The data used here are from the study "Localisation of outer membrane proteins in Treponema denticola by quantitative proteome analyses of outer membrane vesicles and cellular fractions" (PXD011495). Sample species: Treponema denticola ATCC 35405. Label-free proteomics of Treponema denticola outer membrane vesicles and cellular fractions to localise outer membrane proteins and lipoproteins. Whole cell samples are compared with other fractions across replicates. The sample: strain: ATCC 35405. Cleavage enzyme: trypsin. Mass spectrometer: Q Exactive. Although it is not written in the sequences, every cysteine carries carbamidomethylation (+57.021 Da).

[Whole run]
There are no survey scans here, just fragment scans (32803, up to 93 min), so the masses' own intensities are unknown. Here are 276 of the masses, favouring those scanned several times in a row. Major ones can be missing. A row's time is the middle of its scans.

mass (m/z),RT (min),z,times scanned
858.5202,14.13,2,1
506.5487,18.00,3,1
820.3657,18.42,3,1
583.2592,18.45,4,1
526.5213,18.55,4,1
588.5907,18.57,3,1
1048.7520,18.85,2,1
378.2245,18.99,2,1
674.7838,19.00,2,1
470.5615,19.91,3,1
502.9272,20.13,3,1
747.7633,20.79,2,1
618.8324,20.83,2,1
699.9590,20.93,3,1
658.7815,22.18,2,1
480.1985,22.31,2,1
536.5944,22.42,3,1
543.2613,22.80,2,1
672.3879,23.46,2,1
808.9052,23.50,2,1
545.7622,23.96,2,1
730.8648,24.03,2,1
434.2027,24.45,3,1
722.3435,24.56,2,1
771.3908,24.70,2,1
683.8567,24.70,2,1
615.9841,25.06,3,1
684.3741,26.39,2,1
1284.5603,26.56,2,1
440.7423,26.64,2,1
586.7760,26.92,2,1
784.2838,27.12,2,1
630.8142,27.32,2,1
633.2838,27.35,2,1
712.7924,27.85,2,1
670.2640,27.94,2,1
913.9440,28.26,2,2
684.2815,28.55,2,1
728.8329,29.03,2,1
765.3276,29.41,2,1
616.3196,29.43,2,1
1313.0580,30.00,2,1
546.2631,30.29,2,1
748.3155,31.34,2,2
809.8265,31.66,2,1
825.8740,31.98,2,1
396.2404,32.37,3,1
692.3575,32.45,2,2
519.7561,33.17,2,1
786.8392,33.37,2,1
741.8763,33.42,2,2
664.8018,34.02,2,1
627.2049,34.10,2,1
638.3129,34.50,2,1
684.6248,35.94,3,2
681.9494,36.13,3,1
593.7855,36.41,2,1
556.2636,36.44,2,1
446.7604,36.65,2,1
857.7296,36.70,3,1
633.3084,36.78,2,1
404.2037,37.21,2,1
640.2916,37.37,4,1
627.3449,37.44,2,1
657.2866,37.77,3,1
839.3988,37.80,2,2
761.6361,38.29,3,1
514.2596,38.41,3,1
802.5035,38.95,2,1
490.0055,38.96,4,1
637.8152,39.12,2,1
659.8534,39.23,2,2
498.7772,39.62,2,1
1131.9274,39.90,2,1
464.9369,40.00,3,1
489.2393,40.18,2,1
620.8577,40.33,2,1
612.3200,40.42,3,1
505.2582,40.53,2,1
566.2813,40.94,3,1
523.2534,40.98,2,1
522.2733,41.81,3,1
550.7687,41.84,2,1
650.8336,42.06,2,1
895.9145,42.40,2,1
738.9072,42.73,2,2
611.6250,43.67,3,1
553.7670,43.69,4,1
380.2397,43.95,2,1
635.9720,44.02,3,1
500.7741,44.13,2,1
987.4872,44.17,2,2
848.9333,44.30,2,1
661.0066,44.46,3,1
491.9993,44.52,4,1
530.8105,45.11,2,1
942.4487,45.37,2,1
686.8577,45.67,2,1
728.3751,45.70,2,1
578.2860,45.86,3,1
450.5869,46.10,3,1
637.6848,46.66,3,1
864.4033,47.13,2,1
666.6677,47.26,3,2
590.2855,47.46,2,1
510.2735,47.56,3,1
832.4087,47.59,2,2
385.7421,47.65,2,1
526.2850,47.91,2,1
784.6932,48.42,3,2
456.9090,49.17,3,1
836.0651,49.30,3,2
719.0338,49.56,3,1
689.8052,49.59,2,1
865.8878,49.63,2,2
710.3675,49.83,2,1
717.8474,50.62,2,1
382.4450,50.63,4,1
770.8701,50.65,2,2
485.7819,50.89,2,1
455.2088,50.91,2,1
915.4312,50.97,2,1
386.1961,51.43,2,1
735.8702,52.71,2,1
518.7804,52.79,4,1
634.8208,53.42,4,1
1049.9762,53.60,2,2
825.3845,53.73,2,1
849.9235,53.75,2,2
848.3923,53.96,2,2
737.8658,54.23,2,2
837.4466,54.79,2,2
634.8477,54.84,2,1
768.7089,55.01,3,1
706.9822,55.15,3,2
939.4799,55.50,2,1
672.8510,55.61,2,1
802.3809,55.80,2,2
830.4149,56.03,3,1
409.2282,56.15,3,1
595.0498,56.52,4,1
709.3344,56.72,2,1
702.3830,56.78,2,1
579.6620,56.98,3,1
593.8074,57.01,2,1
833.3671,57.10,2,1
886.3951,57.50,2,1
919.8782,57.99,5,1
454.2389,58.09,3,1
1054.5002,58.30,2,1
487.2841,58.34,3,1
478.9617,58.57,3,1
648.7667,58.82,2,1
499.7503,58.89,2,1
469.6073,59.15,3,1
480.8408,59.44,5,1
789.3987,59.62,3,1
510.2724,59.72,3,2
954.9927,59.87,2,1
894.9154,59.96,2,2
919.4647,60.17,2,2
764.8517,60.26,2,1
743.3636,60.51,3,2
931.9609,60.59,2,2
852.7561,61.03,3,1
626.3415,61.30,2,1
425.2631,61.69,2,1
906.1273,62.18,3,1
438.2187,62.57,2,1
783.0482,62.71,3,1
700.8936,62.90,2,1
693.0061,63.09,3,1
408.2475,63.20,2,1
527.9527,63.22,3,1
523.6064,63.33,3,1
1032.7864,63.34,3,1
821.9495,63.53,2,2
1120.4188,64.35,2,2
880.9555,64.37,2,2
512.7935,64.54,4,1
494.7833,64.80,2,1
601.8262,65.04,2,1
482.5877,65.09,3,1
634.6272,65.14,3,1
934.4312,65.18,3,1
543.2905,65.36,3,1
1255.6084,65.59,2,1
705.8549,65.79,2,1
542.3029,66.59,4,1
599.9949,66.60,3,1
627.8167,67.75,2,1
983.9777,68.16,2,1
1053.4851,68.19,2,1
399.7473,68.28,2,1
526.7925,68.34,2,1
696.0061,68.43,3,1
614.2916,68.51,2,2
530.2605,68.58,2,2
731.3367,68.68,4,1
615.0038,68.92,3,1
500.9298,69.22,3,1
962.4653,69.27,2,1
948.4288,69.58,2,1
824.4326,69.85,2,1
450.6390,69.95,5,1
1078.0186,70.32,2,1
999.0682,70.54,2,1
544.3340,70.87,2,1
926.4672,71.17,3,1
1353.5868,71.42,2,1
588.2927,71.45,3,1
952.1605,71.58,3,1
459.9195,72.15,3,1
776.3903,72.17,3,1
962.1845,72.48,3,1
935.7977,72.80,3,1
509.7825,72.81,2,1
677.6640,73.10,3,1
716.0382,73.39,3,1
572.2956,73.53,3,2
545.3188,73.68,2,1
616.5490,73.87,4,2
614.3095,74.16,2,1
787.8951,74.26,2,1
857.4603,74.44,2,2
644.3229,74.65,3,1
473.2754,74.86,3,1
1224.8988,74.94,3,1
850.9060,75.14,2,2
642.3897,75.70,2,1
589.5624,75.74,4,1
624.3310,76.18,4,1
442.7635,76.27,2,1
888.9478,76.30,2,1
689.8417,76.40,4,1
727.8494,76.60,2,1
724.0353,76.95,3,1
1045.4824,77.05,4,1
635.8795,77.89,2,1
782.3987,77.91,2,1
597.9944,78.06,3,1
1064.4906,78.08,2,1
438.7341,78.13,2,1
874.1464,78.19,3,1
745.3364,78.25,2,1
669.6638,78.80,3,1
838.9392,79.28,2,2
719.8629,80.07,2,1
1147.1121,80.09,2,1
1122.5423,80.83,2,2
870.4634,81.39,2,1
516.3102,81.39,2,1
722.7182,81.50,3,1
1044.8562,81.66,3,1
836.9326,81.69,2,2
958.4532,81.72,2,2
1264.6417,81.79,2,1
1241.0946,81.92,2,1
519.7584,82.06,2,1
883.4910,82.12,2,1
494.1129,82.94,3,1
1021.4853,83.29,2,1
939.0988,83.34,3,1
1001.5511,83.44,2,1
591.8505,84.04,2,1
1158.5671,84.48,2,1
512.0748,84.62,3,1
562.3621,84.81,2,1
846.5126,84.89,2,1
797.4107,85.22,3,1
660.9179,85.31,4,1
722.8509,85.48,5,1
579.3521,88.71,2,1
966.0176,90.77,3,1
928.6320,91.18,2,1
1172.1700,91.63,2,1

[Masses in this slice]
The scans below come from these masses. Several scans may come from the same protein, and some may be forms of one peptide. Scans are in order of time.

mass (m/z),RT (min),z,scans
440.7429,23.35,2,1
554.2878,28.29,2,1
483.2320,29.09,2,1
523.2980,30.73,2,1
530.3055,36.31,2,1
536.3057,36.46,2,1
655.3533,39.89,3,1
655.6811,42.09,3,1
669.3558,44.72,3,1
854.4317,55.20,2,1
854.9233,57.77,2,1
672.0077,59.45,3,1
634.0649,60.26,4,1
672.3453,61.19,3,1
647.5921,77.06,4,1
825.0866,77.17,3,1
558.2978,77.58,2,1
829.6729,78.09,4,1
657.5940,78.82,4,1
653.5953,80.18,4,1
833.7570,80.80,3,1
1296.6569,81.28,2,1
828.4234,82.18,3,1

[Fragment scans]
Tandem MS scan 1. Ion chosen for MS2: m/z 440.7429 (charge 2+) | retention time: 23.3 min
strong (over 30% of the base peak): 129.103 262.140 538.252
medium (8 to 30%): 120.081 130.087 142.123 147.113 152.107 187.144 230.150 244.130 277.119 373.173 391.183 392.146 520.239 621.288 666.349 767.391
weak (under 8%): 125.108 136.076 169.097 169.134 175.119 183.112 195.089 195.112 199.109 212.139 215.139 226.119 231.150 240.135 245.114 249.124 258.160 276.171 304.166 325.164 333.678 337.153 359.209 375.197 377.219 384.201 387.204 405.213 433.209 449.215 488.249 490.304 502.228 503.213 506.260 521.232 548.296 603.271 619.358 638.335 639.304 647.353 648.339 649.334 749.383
Sequence: LTKFEDK
Estimated confidence: near certain
Competing matches: none close
Protein: Outer membrane protein beta-barrel domain-containing protein (TDE_2508, Q73JV3)
Peak annotations:
mz,ion
129.103,y1-H2O
538.252,y4
262.140,y2
373.173,y3-H2O
187.144,a2
767.391,y6
147.113,y1
130.087,y1-NH3
666.349,y5
230.150,int. TK
391.183,y3
520.239,y4-H2O
120.081,Imm-F
277.119,int. FE
392.146,int. FED
244.130,y2-H2O
212.139,int. TK-H2O
249.124,int. FE-CO
215.139,b2
377.219,int. TKF
405.213,int. KFE
384.201,y6^2
325.164,y5-NH3^2
387.204,int. KFE-H2O
245.114,y2-NH3
359.209,int. TKF-H2O
333.678,y5^2
648.339,y5-H2O
506.260,int. TKFE
276.171,int. KF
749.383,y6-H2O
490.304,b4
375.197,y6-H2O^2

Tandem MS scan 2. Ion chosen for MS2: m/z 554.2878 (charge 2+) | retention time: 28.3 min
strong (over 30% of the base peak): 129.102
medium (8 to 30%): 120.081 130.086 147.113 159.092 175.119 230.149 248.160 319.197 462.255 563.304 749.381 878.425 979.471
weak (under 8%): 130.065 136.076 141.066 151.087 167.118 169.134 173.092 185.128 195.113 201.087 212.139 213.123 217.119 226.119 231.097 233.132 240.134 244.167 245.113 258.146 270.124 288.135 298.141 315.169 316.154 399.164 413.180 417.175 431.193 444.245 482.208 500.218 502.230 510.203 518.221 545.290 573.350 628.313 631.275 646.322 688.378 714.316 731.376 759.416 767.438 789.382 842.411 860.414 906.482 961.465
Sequence: KTEWTE[Methyl]ATK
Estimated confidence: very likely
Competing matches: none close
Protein: Outer membrane protein beta-barrel domain-containing protein (TDE_2508, Q73JV3)
Peak annotations:
mz,ion
129.102,y1-H2O
147.113,y1
130.086,y1-NH3
248.160,y2
159.092,Imm-W
979.471,y8
319.197,y3
563.304,y5
462.255,y4
749.381,y6
878.425,y7
230.149,b2
173.092,int. AT
245.113,int. TE[Methyl]
417.175,int. TEW
399.164,int. TEW-H2O
860.414,b7
213.123,b2-NH3
231.097,int. TE
212.139,b2-H2O
961.465,b8
413.180,int. WTE[Methyl]-H2O
444.245,y4-H2O
288.135,int. WT
518.221,int. TEWT
731.376,y6-H2O
628.313,b5-H2O
842.411,b7-H2O
270.124,int. WT-H2O
431.193,int. WTE[Methyl]
646.322,b5
789.382,b6
502.230,int. WTE[Methyl]A
217.119,int. TE[Methyl]-CO

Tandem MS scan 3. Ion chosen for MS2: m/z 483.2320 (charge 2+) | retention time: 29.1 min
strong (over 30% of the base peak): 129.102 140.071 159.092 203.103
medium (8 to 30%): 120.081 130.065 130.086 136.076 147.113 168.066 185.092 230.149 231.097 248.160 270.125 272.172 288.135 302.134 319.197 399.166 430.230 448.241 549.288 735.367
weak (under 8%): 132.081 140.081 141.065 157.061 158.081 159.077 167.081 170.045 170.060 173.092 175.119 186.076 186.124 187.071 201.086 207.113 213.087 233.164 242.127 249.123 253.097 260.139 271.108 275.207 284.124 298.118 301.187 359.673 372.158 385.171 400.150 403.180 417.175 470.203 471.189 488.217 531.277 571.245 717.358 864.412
Relative to scan 2, this peptide measures about 142.11 Da lighter. Shared peaks include that scan's y1, y2 and y3.
Sequence: TEWTEATK
Estimated confidence: near certain
Competing matches: none close
Protein: Outer membrane protein beta-barrel domain-containing protein (TDE_2508, Q73JV3)
Peak annotations:
mz,ion
203.103,a2
159.092,Imm-W
129.102,y1-H2O
231.097,b2
319.197,y3
549.288,y5
735.367,y6
147.113,y1
248.160,y2
448.241,y4
302.134,int. TEA
270.125,int. WT-H2O
399.166,b3-H2O
130.086,y1-NH3
288.135,int. WT
230.149,y2-H2O
430.230,y4-H2O
284.124,int. TEA-H2O
417.175,b3
213.087,b2-H2O
717.358,y6-H2O
173.092,int. AT
260.139,int. WT-CO
403.180,int. TEAT
301.187,y3-H2O
531.277,y5-H2O
359.673,y6-NH3^2
488.217,int. WTEA
201.086,int. EA
864.412,y7

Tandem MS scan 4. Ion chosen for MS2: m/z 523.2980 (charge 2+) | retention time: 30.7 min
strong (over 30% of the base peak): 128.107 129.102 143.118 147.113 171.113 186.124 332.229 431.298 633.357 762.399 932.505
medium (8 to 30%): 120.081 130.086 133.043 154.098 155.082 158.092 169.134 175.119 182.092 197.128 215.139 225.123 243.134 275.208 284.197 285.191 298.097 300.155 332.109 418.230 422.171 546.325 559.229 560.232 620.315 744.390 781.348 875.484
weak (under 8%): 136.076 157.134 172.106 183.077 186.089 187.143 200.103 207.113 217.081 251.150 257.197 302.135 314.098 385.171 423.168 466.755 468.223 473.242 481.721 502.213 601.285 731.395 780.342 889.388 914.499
Sequence: LGLESDVGKK
Estimated confidence: near certain
Competing matches: none close
Protein: Outer membrane protein beta-barrel domain-containing protein (TDE_2508, Q73JV3)
Peak annotations:
mz,ion
129.102,y1-H2O
762.399,y7
633.357,y6
932.505,y9
186.124,int. GK
171.113,b2
143.118,a2
431.298,y4
332.229,y3
147.113,y1
215.139,int. LE-CO
130.086,y1-NH3
744.390,y7-H2O
243.134,int. LE
275.208,y2
875.484,y8
332.109,int. ESD
225.123,int. LE-H2O
546.325,y5
300.155,int. GLE
285.191,int. VGK
284.197,b3
314.098,int. ESD-H2O
914.499,y9-H2O
217.081,int. ES
466.755,y9^2
302.135,int. SDV
257.197,y2-H2O

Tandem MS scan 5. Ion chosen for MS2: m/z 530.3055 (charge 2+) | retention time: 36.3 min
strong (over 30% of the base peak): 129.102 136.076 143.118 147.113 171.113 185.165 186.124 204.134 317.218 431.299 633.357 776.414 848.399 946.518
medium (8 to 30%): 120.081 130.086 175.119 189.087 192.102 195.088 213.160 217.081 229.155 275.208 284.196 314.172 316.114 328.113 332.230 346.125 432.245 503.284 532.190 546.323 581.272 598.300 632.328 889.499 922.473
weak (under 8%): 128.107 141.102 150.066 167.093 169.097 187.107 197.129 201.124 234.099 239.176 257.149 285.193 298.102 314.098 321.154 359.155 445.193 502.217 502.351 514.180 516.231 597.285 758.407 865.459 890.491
Compared with scan 4, the neutral mass is about 14.02 Da heavier. Recurring here: that scan's b2, b3, y1, y2, y3, y4, y5 and y6. Shifted by that mass: scan 4's y7 to 776.414, y8 to 889.499, y9 to 946.518.
Sequence: LGLE[Methyl]SDVGKK
Estimated confidence: very likely
Competing matches: none close
Protein: Outer membrane protein beta-barrel domain-containing protein (TDE_2508, Q73JV3)
Peak annotations:
mz,ion
129.102,y1-H2O
776.414,y7
633.357,y6
431.299,y4
143.118,a2
946.518,y9
147.113,y1
171.113,b2
346.125,int. E[Methyl]SD
332.230,y3
130.086,y1-NH3
275.208,y2
889.499,y8
546.323,y5
284.196,b3
328.113,int. E[Methyl]SD-H2O
314.172,int. GLE[Methyl]
285.193,int. VGK
758.407,y7-H2O
359.155,int. SDVG
445.193,int. E[Methyl]SDV

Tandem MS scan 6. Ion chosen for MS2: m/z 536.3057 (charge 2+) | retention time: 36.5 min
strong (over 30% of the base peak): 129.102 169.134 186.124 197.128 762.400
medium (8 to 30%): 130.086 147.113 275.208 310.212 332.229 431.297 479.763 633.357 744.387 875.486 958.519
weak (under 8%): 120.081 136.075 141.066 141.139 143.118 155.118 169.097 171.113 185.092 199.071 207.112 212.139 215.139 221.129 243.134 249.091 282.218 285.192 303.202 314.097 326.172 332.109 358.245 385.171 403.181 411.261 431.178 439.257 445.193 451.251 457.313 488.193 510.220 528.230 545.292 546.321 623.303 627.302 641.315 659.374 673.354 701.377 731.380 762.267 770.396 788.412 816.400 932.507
Relative to scan 4, this peptide measures about 26.02 Da heavier. The peaks in common include scan 4's y2, y3, y4, y5, y6, y7, y8 and y9. Shifted by that mass: scan 4's b2 to 197.128, b3 to 310.212.
Sequence: [Delta:H(2)C(2)]-LGLESDVGKK
Estimated confidence: likely
Competing matches: none close
Protein: Outer membrane protein beta-barrel domain-containing protein (TDE_2508, Q73JV3), if the peptide is right
Peak annotations:
mz,ion
197.128,b2
169.134,a2
129.102,y1-H2O
762.400,y7
186.124,int. GK
431.297,y4
633.357,y6
332.229,y3
147.113,y1
310.212,b3
130.086,y1-NH3
875.486,y8
275.208,y2
744.387,y7-H2O
332.109,int. ESD
143.118,int. GL-CO
439.257,b4
546.321,y5
314.097,int. ESD-H2O
285.192,int. VGK
243.134,int. LE
282.218,a3
641.315,b6
171.113,int. GL
445.193,int. LESD
932.507,y9
215.139,int. LE-CO
411.261,a4
623.303,b6-H2O
431.178,int. ESDV

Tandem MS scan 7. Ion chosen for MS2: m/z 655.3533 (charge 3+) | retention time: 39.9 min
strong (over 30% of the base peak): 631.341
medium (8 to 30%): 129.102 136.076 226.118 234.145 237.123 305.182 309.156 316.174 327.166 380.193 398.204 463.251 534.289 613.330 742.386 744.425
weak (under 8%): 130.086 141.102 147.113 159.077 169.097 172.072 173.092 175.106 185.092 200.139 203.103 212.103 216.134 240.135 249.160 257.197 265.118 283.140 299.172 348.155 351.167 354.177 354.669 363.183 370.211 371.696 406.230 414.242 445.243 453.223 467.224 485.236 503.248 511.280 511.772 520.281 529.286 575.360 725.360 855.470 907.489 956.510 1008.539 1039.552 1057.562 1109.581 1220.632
Sequence: KKEANGNITTYIPAGTASK
Estimated confidence: near certain
Competing matches: none close
Protein: Outer membrane protein beta-barrel domain-containing protein (TDE_2508, Q73JV3)
Peak annotations:
mz,ion
631.341,y7
136.076,Imm-Y
129.102,b2^2
316.174,y7^2
463.251,y5
613.330,y7-H2O
534.289,y6
744.425,y8
742.386,b7
234.145,y2
237.123,int. TY-CO
226.118,int. PAG
327.166,int. PAGT
398.204,int. PAGTA
305.182,y3
265.118,int. TY
169.097,int. PA
147.113,y1
141.102,int. PA-CO
185.092,int. TT-H2O
855.470,b8
406.230,y4
485.236,int. PAGTAS
907.489,y9
130.086,y1-NH3
172.072,int. NG
1008.539,y10
445.243,y5-H2O
1220.632,b11
216.134,y2-H2O
725.360,b7-NH3
363.183,b7-NH3^2
173.092,int. TA
520.281,b10-H2O^2
159.077,int. GT
1109.581,y11
1039.552,b10-H2O
175.106,int. TT-CO
529.286,b10^2
371.696,b7^2
1057.562,b10
203.103,int. TT
956.510,b9
257.197,b2

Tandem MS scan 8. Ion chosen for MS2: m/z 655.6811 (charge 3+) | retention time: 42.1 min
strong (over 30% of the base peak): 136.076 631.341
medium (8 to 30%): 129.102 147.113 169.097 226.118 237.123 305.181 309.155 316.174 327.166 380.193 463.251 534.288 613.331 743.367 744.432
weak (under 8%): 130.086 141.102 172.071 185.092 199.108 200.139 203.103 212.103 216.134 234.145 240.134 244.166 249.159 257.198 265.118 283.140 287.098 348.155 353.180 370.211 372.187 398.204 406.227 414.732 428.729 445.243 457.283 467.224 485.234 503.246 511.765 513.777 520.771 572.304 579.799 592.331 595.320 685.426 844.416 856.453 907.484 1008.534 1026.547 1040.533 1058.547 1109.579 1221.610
Relative to scan 7, this peptide measures about 0.98 Da heavier. The peaks in common include that scan's y5, y6, y7, y7^2, y8, y9, y10 and y11. Shifted by that mass, divided by the ion's charge: that scan's b7 to 743.367, b7^2 to 372.187, b8 to 856.453, b10 to 1058.547, b11 to 1221.610.
Sequence: KKEAN[Deamidated]GNITTYIPAGTASK
Estimated confidence: very likely
Competing matches: none close
Protein: Outer membrane protein beta-barrel domain-containing protein (TDE_2508, Q73JV3)
Peak annotations:
mz,ion
631.341,y7
136.076,Imm-Y
129.102,b2^2
463.251,y5
743.367,b7
316.174,y7^2
534.288,y6
613.331,y7-H2O
744.432,y8
327.166,int. PAGT
237.123,int. TY-CO
226.118,int. PAG
169.097,int. PA
147.113,y1
305.181,y3
398.204,int. PAGTA
234.145,y2
406.227,y4
265.118,int. TY
856.453,b8
185.092,int. TT-H2O
287.098,int. N[Deamidated]GN
141.102,int. PA-CO
1008.534,y10
130.086,y1-NH3
485.234,int. PAGTAS
907.484,y9
572.304,b5
1221.610,b11
1040.533,b10-H2O
1058.547,b10
257.198,b2
520.771,b10-H2O^2
372.187,b7^2
172.071,int. GN
445.243,y5-H2O
428.729,b8^2
203.103,int. TT
216.134,y2-H2O
1109.579,y11

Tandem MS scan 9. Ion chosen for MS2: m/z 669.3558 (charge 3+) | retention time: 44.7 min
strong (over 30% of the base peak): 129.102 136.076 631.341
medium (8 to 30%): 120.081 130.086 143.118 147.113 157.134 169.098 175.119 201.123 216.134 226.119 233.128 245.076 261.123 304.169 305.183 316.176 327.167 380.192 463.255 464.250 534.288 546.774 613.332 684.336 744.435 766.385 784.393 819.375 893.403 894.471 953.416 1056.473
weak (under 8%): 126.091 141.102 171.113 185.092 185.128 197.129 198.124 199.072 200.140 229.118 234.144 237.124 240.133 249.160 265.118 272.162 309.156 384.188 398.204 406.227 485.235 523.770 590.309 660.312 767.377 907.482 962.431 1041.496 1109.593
Against scan 7, the neutral mass is about 42.01 Da heavier. Recurring here: that scan's y4, y5, y6, y7, y7^2, y8, y9 and y11. Shifted by that mass: that scan's b7 to 784.393.
Sequence: [Acetyl]-KKEANGNITTYIPAGTASK
Estimated confidence: very likely
Competing matches: none close
Protein: Outer membrane protein beta-barrel domain-containing protein (TDE_2508, Q73JV3)
Peak annotations:
mz,ion
631.341,y7
129.102,y1-H2O
136.076,Imm-Y
216.134,y2-H2O
147.113,y1
546.774,y11-NH3^2
130.086,y1-NH3
463.255,y5
316.176,y7^2
226.119,int. PAG
143.118,a1
534.288,y6
613.332,b5
305.183,y3
744.435,y8
169.098,int. PA
327.167,b6-NH3^2
784.393,b7
766.385,b7-H2O
265.118,int. TY
141.102,b2-H2O^2
485.235,int. PAGTAS
398.204,int. PAGTA
237.124,int. TY-CO
767.377,b7-NH3
1109.593,y11
234.144,y2
907.482,y9
384.188,b7-NH3^2
171.113,b1
406.227,y4

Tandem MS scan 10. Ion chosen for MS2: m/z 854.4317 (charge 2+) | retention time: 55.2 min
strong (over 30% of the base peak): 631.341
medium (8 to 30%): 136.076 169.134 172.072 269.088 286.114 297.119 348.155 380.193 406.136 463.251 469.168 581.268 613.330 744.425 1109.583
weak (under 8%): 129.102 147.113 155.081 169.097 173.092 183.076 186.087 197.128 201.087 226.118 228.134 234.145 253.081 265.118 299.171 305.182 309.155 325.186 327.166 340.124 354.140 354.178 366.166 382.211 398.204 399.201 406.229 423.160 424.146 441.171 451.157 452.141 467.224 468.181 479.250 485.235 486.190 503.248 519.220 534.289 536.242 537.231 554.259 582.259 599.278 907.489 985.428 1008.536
Relative to scan 7, this peptide measures about 256.19 Da lighter. Recurring here: that scan's y4, y5, y6, y7, y8, y9, y10 and y11. Shifted by that mass: scan 7's b7 to 486.190 (b5 here), b8 to 599.278 (b6 here).
Sequence: EANGNITTYIPAGTASK
Estimated confidence: near certain
Competing matches: none close
Protein: Outer membrane protein beta-barrel domain-containing protein (TDE_2508, Q73JV3)
Peak annotations:
mz,ion
631.341,y7
613.330,y7-H2O
463.251,y5
297.119,b3-H2O
1109.583,y11
744.425,y8
286.114,int. NGN
136.076,Imm-Y
581.268,b6-H2O
348.155,int. TTY-H2O
469.168,b5-NH3
172.072,int. NG
354.140,b4-H2O
183.076,b2-H2O
305.182,y3
398.204,int. PAGTA
327.166,int. PAGT
129.102,y1-H2O
234.145,y2
1008.536,y10
468.181,b5-H2O
485.235,int. PAGTAS
406.229,y4
147.113,y1
907.489,y9
366.166,int. TTY
226.118,int. PAG
173.092,a2
534.289,y6
186.087,int. AN
169.097,int. PA
201.087,b2
486.190,b5
265.118,int. TY
228.134,int. NI
599.278,b6
399.201,int. NGNI
479.250,int. ITTY

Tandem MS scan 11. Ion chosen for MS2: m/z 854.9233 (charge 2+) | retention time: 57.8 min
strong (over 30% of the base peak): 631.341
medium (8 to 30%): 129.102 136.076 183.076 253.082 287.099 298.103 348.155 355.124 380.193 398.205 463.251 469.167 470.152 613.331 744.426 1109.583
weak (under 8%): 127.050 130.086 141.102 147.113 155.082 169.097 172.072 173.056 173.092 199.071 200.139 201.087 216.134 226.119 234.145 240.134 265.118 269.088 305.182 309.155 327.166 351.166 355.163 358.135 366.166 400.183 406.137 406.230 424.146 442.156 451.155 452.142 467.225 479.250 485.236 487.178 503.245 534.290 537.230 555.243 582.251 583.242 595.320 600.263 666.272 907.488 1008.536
Relative to scan 10, this peptide measures about 0.98 Da heavier. The peaks in common include scan 10's y4, y5, y6, y7, y8, y9, y10 and y11. Moved by the same mass: that scan's b5 to 487.178, b6 to 600.263.
Sequence: EAN[Deamidated]GNITTYIPAGTASK
Estimated confidence: near certain
Competing matches: none close
Protein: Outer membrane protein beta-barrel domain-containing protein (TDE_2508, Q73JV3)
Peak annotations:
mz,ion
631.341,y7
287.099,int. N[Deamidated]GN
463.251,y5
613.331,y7-H2O
744.426,y8
1109.583,y11
136.076,Imm-Y
298.103,b3-H2O
348.155,int. TTY-H2O
183.076,b2-H2O
470.152,b5-NH3
129.102,y1-H2O
469.167,b5-H2O
355.124,b4-H2O
398.205,int. PAGTA
582.251,b6-H2O
1008.536,y10
305.182,y3
234.145,y2
327.166,int. PAGT
366.166,int. TTY
172.072,int. GN
226.119,int. PAG
487.178,b5
907.488,y9
485.236,int. PAGTAS
173.056,int. N[Deamidated]G
173.092,a2
406.230,y4
147.113,y1
583.242,b6-NH3
169.097,int. PA
534.290,y6
358.135,int. AN[Deamidated]GN
265.118,int. TY
201.087,b2
400.183,int. N[Deamidated]GNI
130.086,y1-NH3
600.263,b6
216.134,y2-H2O
141.102,int. PA-CO
479.250,int. ITTY

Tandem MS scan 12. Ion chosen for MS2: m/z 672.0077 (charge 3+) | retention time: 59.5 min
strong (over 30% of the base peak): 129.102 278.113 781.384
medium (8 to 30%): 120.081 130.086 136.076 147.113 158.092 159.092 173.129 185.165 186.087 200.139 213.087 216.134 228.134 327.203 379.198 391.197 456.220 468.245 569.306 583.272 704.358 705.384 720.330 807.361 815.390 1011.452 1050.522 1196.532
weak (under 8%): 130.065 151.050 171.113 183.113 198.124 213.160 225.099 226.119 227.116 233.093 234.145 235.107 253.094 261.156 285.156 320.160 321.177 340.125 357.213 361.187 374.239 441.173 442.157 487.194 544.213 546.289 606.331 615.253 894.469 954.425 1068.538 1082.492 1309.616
Sequence: SKYNLVINAGFSHDFSSK
Estimated confidence: near certain
Competing matches: none close
Protein: Outer membrane protein beta-barrel domain-containing protein (TDE_2508, Q73JV3)
Peak annotations:
mz,ion
129.102,y1-H2O
136.076,Imm-Y
120.081,Imm-F
391.197,int. YNL
216.134,b2
147.113,y1
130.086,y1-NH3
327.203,int. NLV
807.361,y7
1011.452,y9
583.272,y5
720.330,y6
1196.532,y11
468.245,y4
379.198,b3
361.187,b3-H2O
1082.492,y10
198.124,b2-H2O
234.145,y2
606.331,b5
340.125,int. SHD
1309.616,y12
487.194,int. FSHD
321.177,y3
954.425,y8

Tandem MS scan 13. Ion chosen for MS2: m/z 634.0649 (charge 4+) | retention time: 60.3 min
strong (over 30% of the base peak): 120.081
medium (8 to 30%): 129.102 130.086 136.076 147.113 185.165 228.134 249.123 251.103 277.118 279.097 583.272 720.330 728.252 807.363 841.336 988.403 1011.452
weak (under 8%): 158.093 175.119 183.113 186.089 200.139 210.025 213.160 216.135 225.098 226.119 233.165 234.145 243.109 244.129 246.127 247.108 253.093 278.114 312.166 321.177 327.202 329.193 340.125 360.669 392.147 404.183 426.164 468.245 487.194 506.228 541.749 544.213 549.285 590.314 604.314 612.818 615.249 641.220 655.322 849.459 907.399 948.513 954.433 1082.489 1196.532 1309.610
Relative to scan 12, the neutral mass is about 519.23 Da heavier. Recurring here: that scan's y5, y6, y7, y8, y9, y10, y11 and y12.
Sequence: FEDKSKYNLVINAGFSHDFSSK
Estimated confidence: near certain
Competing matches: none close
Protein: Outer membrane protein beta-barrel domain-containing protein (TDE_2508, Q73JV3)
Peak annotations:
mz,ion
120.081,Imm-F
129.102,y1-H2O
249.123,a2
136.076,Imm-Y
228.134,int. NL
807.363,y7
185.165,int. LV-CO
277.118,b2
1011.452,y9
130.086,y1-NH3
147.113,y1
583.272,y5
720.330,y6
186.089,int. NA
468.245,y4
234.145,y2
1196.532,y11
1082.489,y10
200.139,int. NL-CO
158.093,int. NA-CO
340.125,int. SHD
321.177,y3
244.129,int. DK
213.160,int. LV
541.749,y10^2
278.114,int. YN
360.669,y6^2
225.098,int. SH
954.433,y8
253.093,int. HD
216.135,y2-H2O
487.194,int. FSHD
327.202,int. NLV
243.109,int. NAG
506.228,y9^2
392.147,b3
404.183,y7^2
612.818,b10^2
1309.610,y12

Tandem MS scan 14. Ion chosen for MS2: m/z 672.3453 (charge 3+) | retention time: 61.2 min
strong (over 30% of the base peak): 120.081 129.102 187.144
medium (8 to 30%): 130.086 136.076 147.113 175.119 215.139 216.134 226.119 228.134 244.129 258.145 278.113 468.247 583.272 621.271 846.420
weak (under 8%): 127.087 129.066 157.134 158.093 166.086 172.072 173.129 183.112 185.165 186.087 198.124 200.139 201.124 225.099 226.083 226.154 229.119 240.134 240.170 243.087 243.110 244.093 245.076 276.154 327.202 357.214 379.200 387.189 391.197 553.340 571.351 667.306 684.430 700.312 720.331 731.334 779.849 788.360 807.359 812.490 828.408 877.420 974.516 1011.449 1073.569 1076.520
Sequence: SKYNLVINAGFSHDFSSK picked at isotope +1
Estimated confidence: very likely
Competing matches: none close
Protein: Outer membrane protein beta-barrel domain-containing protein (TDE_2508, Q73JV3)
Peak annotations:
mz,ion
129.102,y1-H2O
120.081,Imm-F
136.076,Imm-Y
147.113,y1
130.086,y1-NH3
216.134,b2
583.272,y5
468.247,y4
243.110,int. NAG
379.200,b3
391.197,int. YNL
327.202,int. NLV
1011.449,y9
198.124,b2-H2O
720.331,y6
807.359,y7

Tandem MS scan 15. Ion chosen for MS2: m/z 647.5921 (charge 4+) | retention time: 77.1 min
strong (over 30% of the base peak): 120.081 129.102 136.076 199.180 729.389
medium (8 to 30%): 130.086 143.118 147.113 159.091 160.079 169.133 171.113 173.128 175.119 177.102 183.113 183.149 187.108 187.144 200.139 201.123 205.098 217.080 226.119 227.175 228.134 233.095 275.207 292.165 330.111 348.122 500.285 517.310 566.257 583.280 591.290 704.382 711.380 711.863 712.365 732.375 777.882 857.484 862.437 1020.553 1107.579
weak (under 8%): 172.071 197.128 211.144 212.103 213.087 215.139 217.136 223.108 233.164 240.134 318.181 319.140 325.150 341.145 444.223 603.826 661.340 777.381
Sequence: LLFGFGNIGIMTDVSYKPDQNKK picked at isotope +2
Estimated confidence: near certain
Competing matches: none close
Protein: Outer membrane protein beta-barrel domain-containing protein (TDE_2508, Q73JV3)
Peak annotations:
mz,ion
120.081,Imm-F
129.102,y1-H2O
199.180,a2
729.389,y6
136.076,Imm-Y
143.118,int. IG-CO
227.175,b2
712.365,y6-NH3
147.113,y1
200.139,int. NI-CO
205.098,int. FG
1107.579,y9
348.122,int. MTD
130.086,y1-NH3
177.102,int. FG-CO
187.108,int. VS
857.484,y7
583.280,int. PDQNK
711.863,y12^2
171.113,int. IG
217.080,int. TD
500.285,y4-NH3
711.380,y6-H2O
732.375,b7-NH3
862.437,y15^2
292.165,int. YK
517.310,y4
233.095,int. MT
228.134,int. NI
330.111,int. MTD-H2O
777.882,y13^2 13C
275.207,y2
1020.553,y8
213.087,int. PD
172.071,int. GN
777.381,y13^2
341.145,int. PDQ
319.140,int. FGN
661.340,y11^2
603.826,y10^2
318.181,int. LFG

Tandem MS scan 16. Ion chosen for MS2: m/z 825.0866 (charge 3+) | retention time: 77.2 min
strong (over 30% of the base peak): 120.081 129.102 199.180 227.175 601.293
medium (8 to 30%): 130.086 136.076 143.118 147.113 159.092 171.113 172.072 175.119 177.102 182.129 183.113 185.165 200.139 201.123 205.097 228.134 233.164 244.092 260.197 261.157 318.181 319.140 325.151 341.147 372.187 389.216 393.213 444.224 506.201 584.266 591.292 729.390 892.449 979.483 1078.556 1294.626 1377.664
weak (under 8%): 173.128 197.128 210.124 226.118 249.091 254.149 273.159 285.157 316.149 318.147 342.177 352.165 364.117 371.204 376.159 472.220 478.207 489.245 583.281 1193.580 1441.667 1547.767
Sequence: LLFGFGNIGIM[Oxidation]TDVSYKPDQNK
Estimated confidence: near certain
Competing matches: none close
Protein: Outer membrane protein beta-barrel domain-containing protein (TDE_2508, Q73JV3)
Peak annotations:
mz,ion
120.081,Imm-F
199.180,a2
601.293,y5
129.102,y1-H2O
227.175,b2
200.139,int. NI-CO
136.076,Imm-Y
979.483,y8
205.097,int. FG
147.113,y1
729.390,y6
228.134,int. NI
1078.556,y9
372.187,y3-NH3
261.157,y2
177.102,int. FG-CO
130.086,y1-NH3
1294.626,y11
171.113,int. IG
318.181,int. LFG
341.147,int. PDQ
389.216,y3
319.140,int. FGN
892.449,y7
172.072,int. GN
143.118,int. IG-CO
584.266,y5-NH3
244.092,int. DQ
1377.664,y12-CH4SO
371.204,y3-H2O
1193.580,y10
318.147,int. GIM[Oxidation]
342.177,int. GNIG
583.281,y5-H2O
364.117,int. M[Oxidation]TD
285.157,int. GNI
1547.767,y14-CH4SO
352.165,int. FGF
316.149,int. TDV
249.091,int. M[Oxidation]T
376.159,int. GFGN
1441.667,y12

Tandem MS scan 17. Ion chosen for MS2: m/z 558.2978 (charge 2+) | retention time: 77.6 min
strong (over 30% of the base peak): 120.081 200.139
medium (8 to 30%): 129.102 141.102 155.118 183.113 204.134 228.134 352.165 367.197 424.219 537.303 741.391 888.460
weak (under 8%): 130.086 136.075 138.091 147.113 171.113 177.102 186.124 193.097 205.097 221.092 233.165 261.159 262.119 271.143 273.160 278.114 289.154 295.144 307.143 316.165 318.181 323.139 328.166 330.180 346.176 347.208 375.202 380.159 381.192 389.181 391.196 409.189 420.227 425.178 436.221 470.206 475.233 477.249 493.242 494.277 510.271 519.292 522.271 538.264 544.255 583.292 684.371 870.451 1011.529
Sequence: NIFGFLGYGK
Estimated confidence: near certain
Competing matches: none close
Protein: Outer membrane protein beta-barrel domain-containing protein (TDE_2508, Q73JV3)
Peak annotations:
mz,ion
200.139,a2
120.081,Imm-F
424.219,y4
204.134,y2
367.197,y3
228.134,b2
129.102,y1-H2O
537.303,y5
888.460,y8
352.165,int. FGF
741.391,y7
205.097,int. FG
136.075,Imm-Y
375.202,b3
147.113,y1
186.124,y2-H2O
318.181,int. IFG
233.165,int. IF-CO
684.371,y6
130.086,y1-NH3
261.159,int. IF
177.102,int. FG-CO
436.221,y8-NH3^2
193.097,int. GY-CO
221.092,int. GY
391.196,int. LGYG
347.208,a3
278.114,int. GYG
171.113,int. LG

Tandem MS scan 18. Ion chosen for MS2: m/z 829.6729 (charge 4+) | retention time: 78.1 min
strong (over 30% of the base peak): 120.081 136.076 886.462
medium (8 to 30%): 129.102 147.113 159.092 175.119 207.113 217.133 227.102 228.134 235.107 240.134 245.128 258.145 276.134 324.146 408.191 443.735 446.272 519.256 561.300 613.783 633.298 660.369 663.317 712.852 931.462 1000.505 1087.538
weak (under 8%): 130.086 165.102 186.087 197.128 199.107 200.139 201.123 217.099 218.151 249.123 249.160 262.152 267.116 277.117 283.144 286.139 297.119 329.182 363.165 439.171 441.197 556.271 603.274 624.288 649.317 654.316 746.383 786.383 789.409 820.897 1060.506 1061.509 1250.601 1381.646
Sequence: GSINLGLAHQFKPFYLGTYFEGQLNGWEK picked at isotope +1
Estimated confidence: very likely
Competing matches: none close
Protein: Outer membrane protein beta-barrel domain-containing protein (TDE_2508, Q73JV3)
Peak annotations:
mz,ion
120.081,Imm-F
136.076,Imm-Y
129.102,y1-H2O
159.092,Imm-W
931.462,y8
633.298,y5
258.145,b3
240.134,b3-H2O
519.256,y4
147.113,y1
408.191,int. PFY
746.383,y6
130.086,y1-NH3
1061.509,y9 13C
1060.506,y9

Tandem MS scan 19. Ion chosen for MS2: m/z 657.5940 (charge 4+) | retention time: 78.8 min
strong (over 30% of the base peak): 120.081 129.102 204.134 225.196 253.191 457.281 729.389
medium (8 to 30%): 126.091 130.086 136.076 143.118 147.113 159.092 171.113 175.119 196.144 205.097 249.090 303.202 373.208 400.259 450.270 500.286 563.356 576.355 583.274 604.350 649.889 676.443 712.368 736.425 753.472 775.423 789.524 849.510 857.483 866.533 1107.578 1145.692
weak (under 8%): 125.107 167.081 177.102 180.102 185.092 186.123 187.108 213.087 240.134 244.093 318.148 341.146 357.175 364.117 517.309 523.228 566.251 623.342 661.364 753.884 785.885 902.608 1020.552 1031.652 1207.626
Sequence: [Delta:H(2)C(2)]-LLFGFGNIGIM[Oxidation]TDVSYKPDQNKK
Estimated confidence: very likely
Competing matches: none close
Protein: Outer membrane protein beta-barrel domain-containing protein (TDE_2508, Q73JV3)
Peak annotations:
mz,ion
120.081,Imm-F
225.196,a2
129.102,y1-H2O
253.191,b2
729.389,y6
457.281,b4
171.113,int. IG
143.118,int. IG-CO
147.113,y1
1107.578,y9
130.086,y1-NH3
136.076,Imm-Y
400.259,b3
712.368,y6-NH3
249.090,int. M[Oxidation]T
857.483,y7
576.355,a5
604.350,b5
205.097,int. FG
500.286,y4-NH3
364.117,int. M[Oxidation]TD
517.309,y4
318.148,int. GIM[Oxidation]
185.092,int. PD-CO
1020.552,y8
244.093,int. DQ
187.108,int. VS
341.146,int. PDQ
177.102,int. FG-CO
213.087,int. PD

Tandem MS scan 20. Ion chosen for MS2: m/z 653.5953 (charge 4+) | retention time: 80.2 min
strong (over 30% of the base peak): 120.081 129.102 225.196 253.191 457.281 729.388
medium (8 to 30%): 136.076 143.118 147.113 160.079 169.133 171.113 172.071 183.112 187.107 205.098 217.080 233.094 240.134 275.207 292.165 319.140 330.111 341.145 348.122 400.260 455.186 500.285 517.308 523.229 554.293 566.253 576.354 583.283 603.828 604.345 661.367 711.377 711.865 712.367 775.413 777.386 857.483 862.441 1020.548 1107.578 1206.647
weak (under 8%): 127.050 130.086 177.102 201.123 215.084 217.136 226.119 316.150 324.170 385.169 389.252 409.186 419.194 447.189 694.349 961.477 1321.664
Against scan 19, this peptide measures about 15.99 Da lighter. Shared peaks include that scan's b4, b5, y1, y4, y6, y7, y8 and y9.
Sequence: [Delta:H(2)C(2)]-LLFGFGNIGIMTDVSYKPDQNKK
Estimated confidence: very likely
Competing matches: none close
Protein: Outer membrane protein beta-barrel domain-containing protein (TDE_2508, Q73JV3)
Peak annotations:
mz,ion
225.196,a2
253.191,b2
729.388,y6
457.281,b4
129.102,y1-H2O
120.081,Imm-F
143.118,int. IG-CO
348.122,int. MTD
1107.578,y9
136.076,Imm-Y
712.367,y6-NH3
400.260,b3
604.345,b5
857.483,y7
583.283,int. PDQNK
205.098,int. FG
576.354,a5
661.367,b6
775.413,b7
777.386,y13^2
233.094,int. MT
711.865,y12^2
517.308,y4
147.113,y1
330.111,int. MTD-H2O
171.113,int. IG
217.080,int. TD
1020.548,y8
187.107,int. VS
172.071,int. GN
500.285,y4-NH3
711.377,y6-H2O
292.165,int. YK
275.207,y2
603.828,y10^2
554.293,y9^2
319.140,int. FGN
1206.647,y10
862.441,y15^2
455.186,int. PDQN
341.145,int. PDQ
130.086,y1-NH3
389.252,y3
316.150,int. TDV
177.102,int. FG-CO
409.186,int. FGFG
1321.664,y11
447.189,int. MTDV
215.084,int. MT-H2O

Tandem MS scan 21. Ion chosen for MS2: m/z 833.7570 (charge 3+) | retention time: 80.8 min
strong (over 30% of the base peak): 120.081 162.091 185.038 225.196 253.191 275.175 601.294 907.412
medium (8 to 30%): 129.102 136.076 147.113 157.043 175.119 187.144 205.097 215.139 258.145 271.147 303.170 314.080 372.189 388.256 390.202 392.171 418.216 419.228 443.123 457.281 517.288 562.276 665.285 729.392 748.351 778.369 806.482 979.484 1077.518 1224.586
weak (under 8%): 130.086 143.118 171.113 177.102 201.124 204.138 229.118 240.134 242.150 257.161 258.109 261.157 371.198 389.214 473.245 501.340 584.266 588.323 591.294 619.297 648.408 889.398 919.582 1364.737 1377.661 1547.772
Sequence: [Delta:H(2)C(2)]-LLFGFGNIGIM[Oxidation]TDVSYKPDQNK
Estimated confidence: toss-up
Competing matches: none close
Protein: Outer membrane protein beta-barrel domain-containing protein (TDE_2508, Q73JV3), if the peptide is right
Peak annotations:
mz,ion
225.196,a2
120.081,Imm-F
601.294,y5
253.191,b2
129.102,y1-H2O
136.076,Imm-Y
147.113,y1
372.189,y3-NH3
729.392,y6
457.281,b4
979.484,y8
261.157,y2
130.086,y1-NH3
584.266,y5-NH3
389.214,y3
1377.661,y12-CH4SO
1547.772,y14-CH4SO

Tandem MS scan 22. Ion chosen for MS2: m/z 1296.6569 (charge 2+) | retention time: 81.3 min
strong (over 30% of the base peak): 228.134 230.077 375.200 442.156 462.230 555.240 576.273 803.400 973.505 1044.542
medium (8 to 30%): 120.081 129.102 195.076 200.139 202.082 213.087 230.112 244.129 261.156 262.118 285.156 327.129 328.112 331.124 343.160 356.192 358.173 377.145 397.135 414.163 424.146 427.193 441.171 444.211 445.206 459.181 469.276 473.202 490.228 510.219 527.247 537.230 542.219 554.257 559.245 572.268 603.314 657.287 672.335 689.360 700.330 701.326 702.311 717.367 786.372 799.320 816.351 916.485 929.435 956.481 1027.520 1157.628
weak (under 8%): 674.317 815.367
Sequence: QTDNLFNLDFNLIAGINLNSNNK
Estimated confidence: near certain
Competing matches: none close
Protein: Outer membrane protein beta-barrel domain-containing protein (TDE_2508, Q73JV3)
Peak annotations:
mz,ion
555.240,b5-NH3
442.156,b4-NH3
803.400,y7
576.273,y5
462.230,y4
1044.542,y10
375.200,y3
973.505,y9
228.134,int. NL
230.077,int. DN
689.360,y6
490.228,int. DNLF
261.156,y2
441.171,b4-H2O
554.257,b5-H2O
559.245,y5-NH3
1157.628,y11
120.081,Imm-F
343.160,int. DNL
929.435,b8-NH3
786.372,y7-NH3
129.102,y1-H2O
445.206,y4-NH3
444.211,int. TDNL
200.139,int. NL-CO
262.118,int. FN
702.311,b6-NH3
331.124,int. TDN
459.181,b4
572.268,b5
1027.520,y10-NH3
358.173,y3-NH3
202.082,int. NS
356.192,int. AGIN
327.129,b3-H2O
285.156,int. GIN
377.145,int. DFN
701.326,b6-H2O
230.112,b2
956.481,y9-NH3
816.351,b7-NH3
672.335,y6-NH3
213.087,b2-NH3
916.485,y8
328.112,b3-NH3
244.129,y2-NH3
815.367,b7-H2O

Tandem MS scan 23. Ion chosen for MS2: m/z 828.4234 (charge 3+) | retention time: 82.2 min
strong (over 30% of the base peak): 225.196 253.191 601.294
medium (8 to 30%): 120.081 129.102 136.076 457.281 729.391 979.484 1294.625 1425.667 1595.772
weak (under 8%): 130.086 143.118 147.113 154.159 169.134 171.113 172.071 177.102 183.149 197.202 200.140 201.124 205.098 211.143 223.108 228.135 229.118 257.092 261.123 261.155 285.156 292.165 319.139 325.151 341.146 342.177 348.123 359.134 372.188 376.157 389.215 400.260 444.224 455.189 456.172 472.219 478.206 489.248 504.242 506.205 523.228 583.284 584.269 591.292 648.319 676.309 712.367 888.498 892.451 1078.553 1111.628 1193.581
Relative to scan 20, the neutral mass is about 128.10 Da lighter. Recurring here: scan 20's b2, b3, b4 and y1. Shifted by that mass: scan 20's y3 to 261.155 (y2 here), y4 to 389.215 (y3 here), y6 to 601.294 (y5 here), y7 to 729.391 (y6 here), y8 to 892.451 (y7 here).
Sequence: [Delta:H(2)C(2)]-LLFGFGNIGIMTDVSYKPDQNK
Estimated confidence: very likely
Competing matches: none close
Protein: Outer membrane protein beta-barrel domain-containing protein (TDE_2508, Q73JV3)
Peak annotations:
mz,ion
225.196,a2
601.294,y5
253.191,b2
120.081,Imm-F
129.102,y1-H2O
729.391,y6
457.281,b4
979.484,y8
136.076,Imm-Y
1294.625,y11
1425.667,y12
1595.772,y14
205.098,int. FG
372.188,y3-NH3
1078.553,y9
341.146,int. PDQ
583.284,y5-H2O
584.269,y5-NH3
319.139,int. FGN
285.156,int. GNI
389.215,y3
143.118,int. IG-CO
147.113,y1
400.260,b3
342.177,int. GNIG
892.451,y7
261.155,y2
1193.581,y10
172.071,int. GN
292.165,int. YK
455.189,int. PDQN
130.086,y1-NH3
177.102,int. FG-CO
348.123,int. MTD
228.135,int. NI
200.140,int. NI-CO
504.242,y4
171.113,int. IG
888.498,b8
712.367,y6-NH3

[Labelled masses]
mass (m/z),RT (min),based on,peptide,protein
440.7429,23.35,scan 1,LTKFEDK,Outer membrane protein beta-barrel domain-containing protein (Q73JV3)
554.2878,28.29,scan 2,KTEWTE[Methyl]ATK,Outer membrane protein beta-barrel domain-containing protein (Q73JV3)
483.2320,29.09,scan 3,TEWTEATK,Outer membrane protein beta-barrel domain-containing protein (Q73JV3)
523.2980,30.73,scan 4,LGLESDVGKK,Outer membrane protein beta-barrel domain-containing protein (Q73JV3)
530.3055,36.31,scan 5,LGLE[Methyl]SDVGKK,Outer membrane protein beta-barrel domain-containing protein (Q73JV3)
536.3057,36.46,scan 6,[Delta:H(2)C(2)]-LGLESDVGKK (uncertain),"Outer membrane protein beta-barrel domain-containing protein (Q73JV3), if the peptide is right"
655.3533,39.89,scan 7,KKEANGNITTYIPAGTASK,Outer membrane protein beta-barrel domain-containing protein (Q73JV3)
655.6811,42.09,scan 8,KKEAN[Deamidated]GNITTYIPAGTASK,Outer membrane protein beta-barrel domain-containing protein (Q73JV3)
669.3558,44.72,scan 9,[Acetyl]-KKEANGNITTYIPAGTASK,Outer membrane protein beta-barrel domain-containing protein (Q73JV3)
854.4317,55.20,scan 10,EANGNITTYIPAGTASK,Outer membrane protein beta-barrel domain-containing protein (Q73JV3)
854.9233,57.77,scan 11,EAN[Deamidated]GNITTYIPAGTASK,Outer membrane protein beta-barrel domain-containing protein (Q73JV3)
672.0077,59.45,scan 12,SKYNLVINAGFSHDFSSK,Outer membrane protein beta-barrel domain-containing protein (Q73JV3)
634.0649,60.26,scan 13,FEDKSKYNLVINAGFSHDFSSK,Outer membrane protein beta-barrel domain-containing protein (Q73JV3)
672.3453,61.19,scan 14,SKYNLVINAGFSHDFSSK picked at isotope +1,Outer membrane protein beta-barrel domain-containing protein (Q73JV3)
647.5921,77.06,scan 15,LLFGFGNIGIMTDVSYKPDQNKK picked at isotope +2,Outer membrane protein beta-barrel domain-containing protein (Q73JV3)
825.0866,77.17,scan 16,LLFGFGNIGIM[Oxidation]TDVSYKPDQNK,Outer membrane protein beta-barrel domain-containing protein (Q73JV3)
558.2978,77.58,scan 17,NIFGFLGYGK,Outer membrane protein beta-barrel domain-containing protein (Q73JV3)
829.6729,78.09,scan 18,GSINLGLAHQFKPFYLGTYFEGQLNGWEK picked at isotope +1,Outer membrane protein beta-barrel domain-containing protein (Q73JV3)
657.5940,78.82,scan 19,[Delta:H(2)C(2)]-LLFGFGNIGIM[Oxidation]TDVSYKPDQNKK,Outer membrane protein beta-barrel domain-containing protein (Q73JV3)
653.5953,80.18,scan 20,[Delta:H(2)C(2)]-LLFGFGNIGIMTDVSYKPDQNKK,Outer membrane protein beta-barrel domain-containing protein (Q73JV3)
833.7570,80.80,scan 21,[Delta:H(2)C(2)]-LLFGFGNIGIM[Oxidation]TDVSYKPDQNK (only a guess),"Outer membrane protein beta-barrel domain-containing protein (Q73JV3), if the peptide is right"
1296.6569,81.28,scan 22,QTDNLFNLDFNLIAGINLNSNNK,Outer membrane protein beta-barrel domain-containing protein (Q73JV3)
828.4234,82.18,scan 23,[Delta:H(2)C(2)]-LLFGFGNIGIMTDVSYKPDQNK,Outer membrane protein beta-barrel domain-containing protein (Q73JV3)

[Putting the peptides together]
- Scans 1, 2, 3, 4, 5, 7, 8, 9, 10, 11, 12, 13, 14, 15, 16, 17, 18, 19, 20, 22 and 23: 13 peptides of Outer membrane protein beta-barrel domain-containing protein (TDE_2508, Q73JV3). These scans cover residues 55-64, 68-115, 120-150, 153-175, 183-192 and 200-224 of its 455 residues. Scans 6 and 21 may belong here too.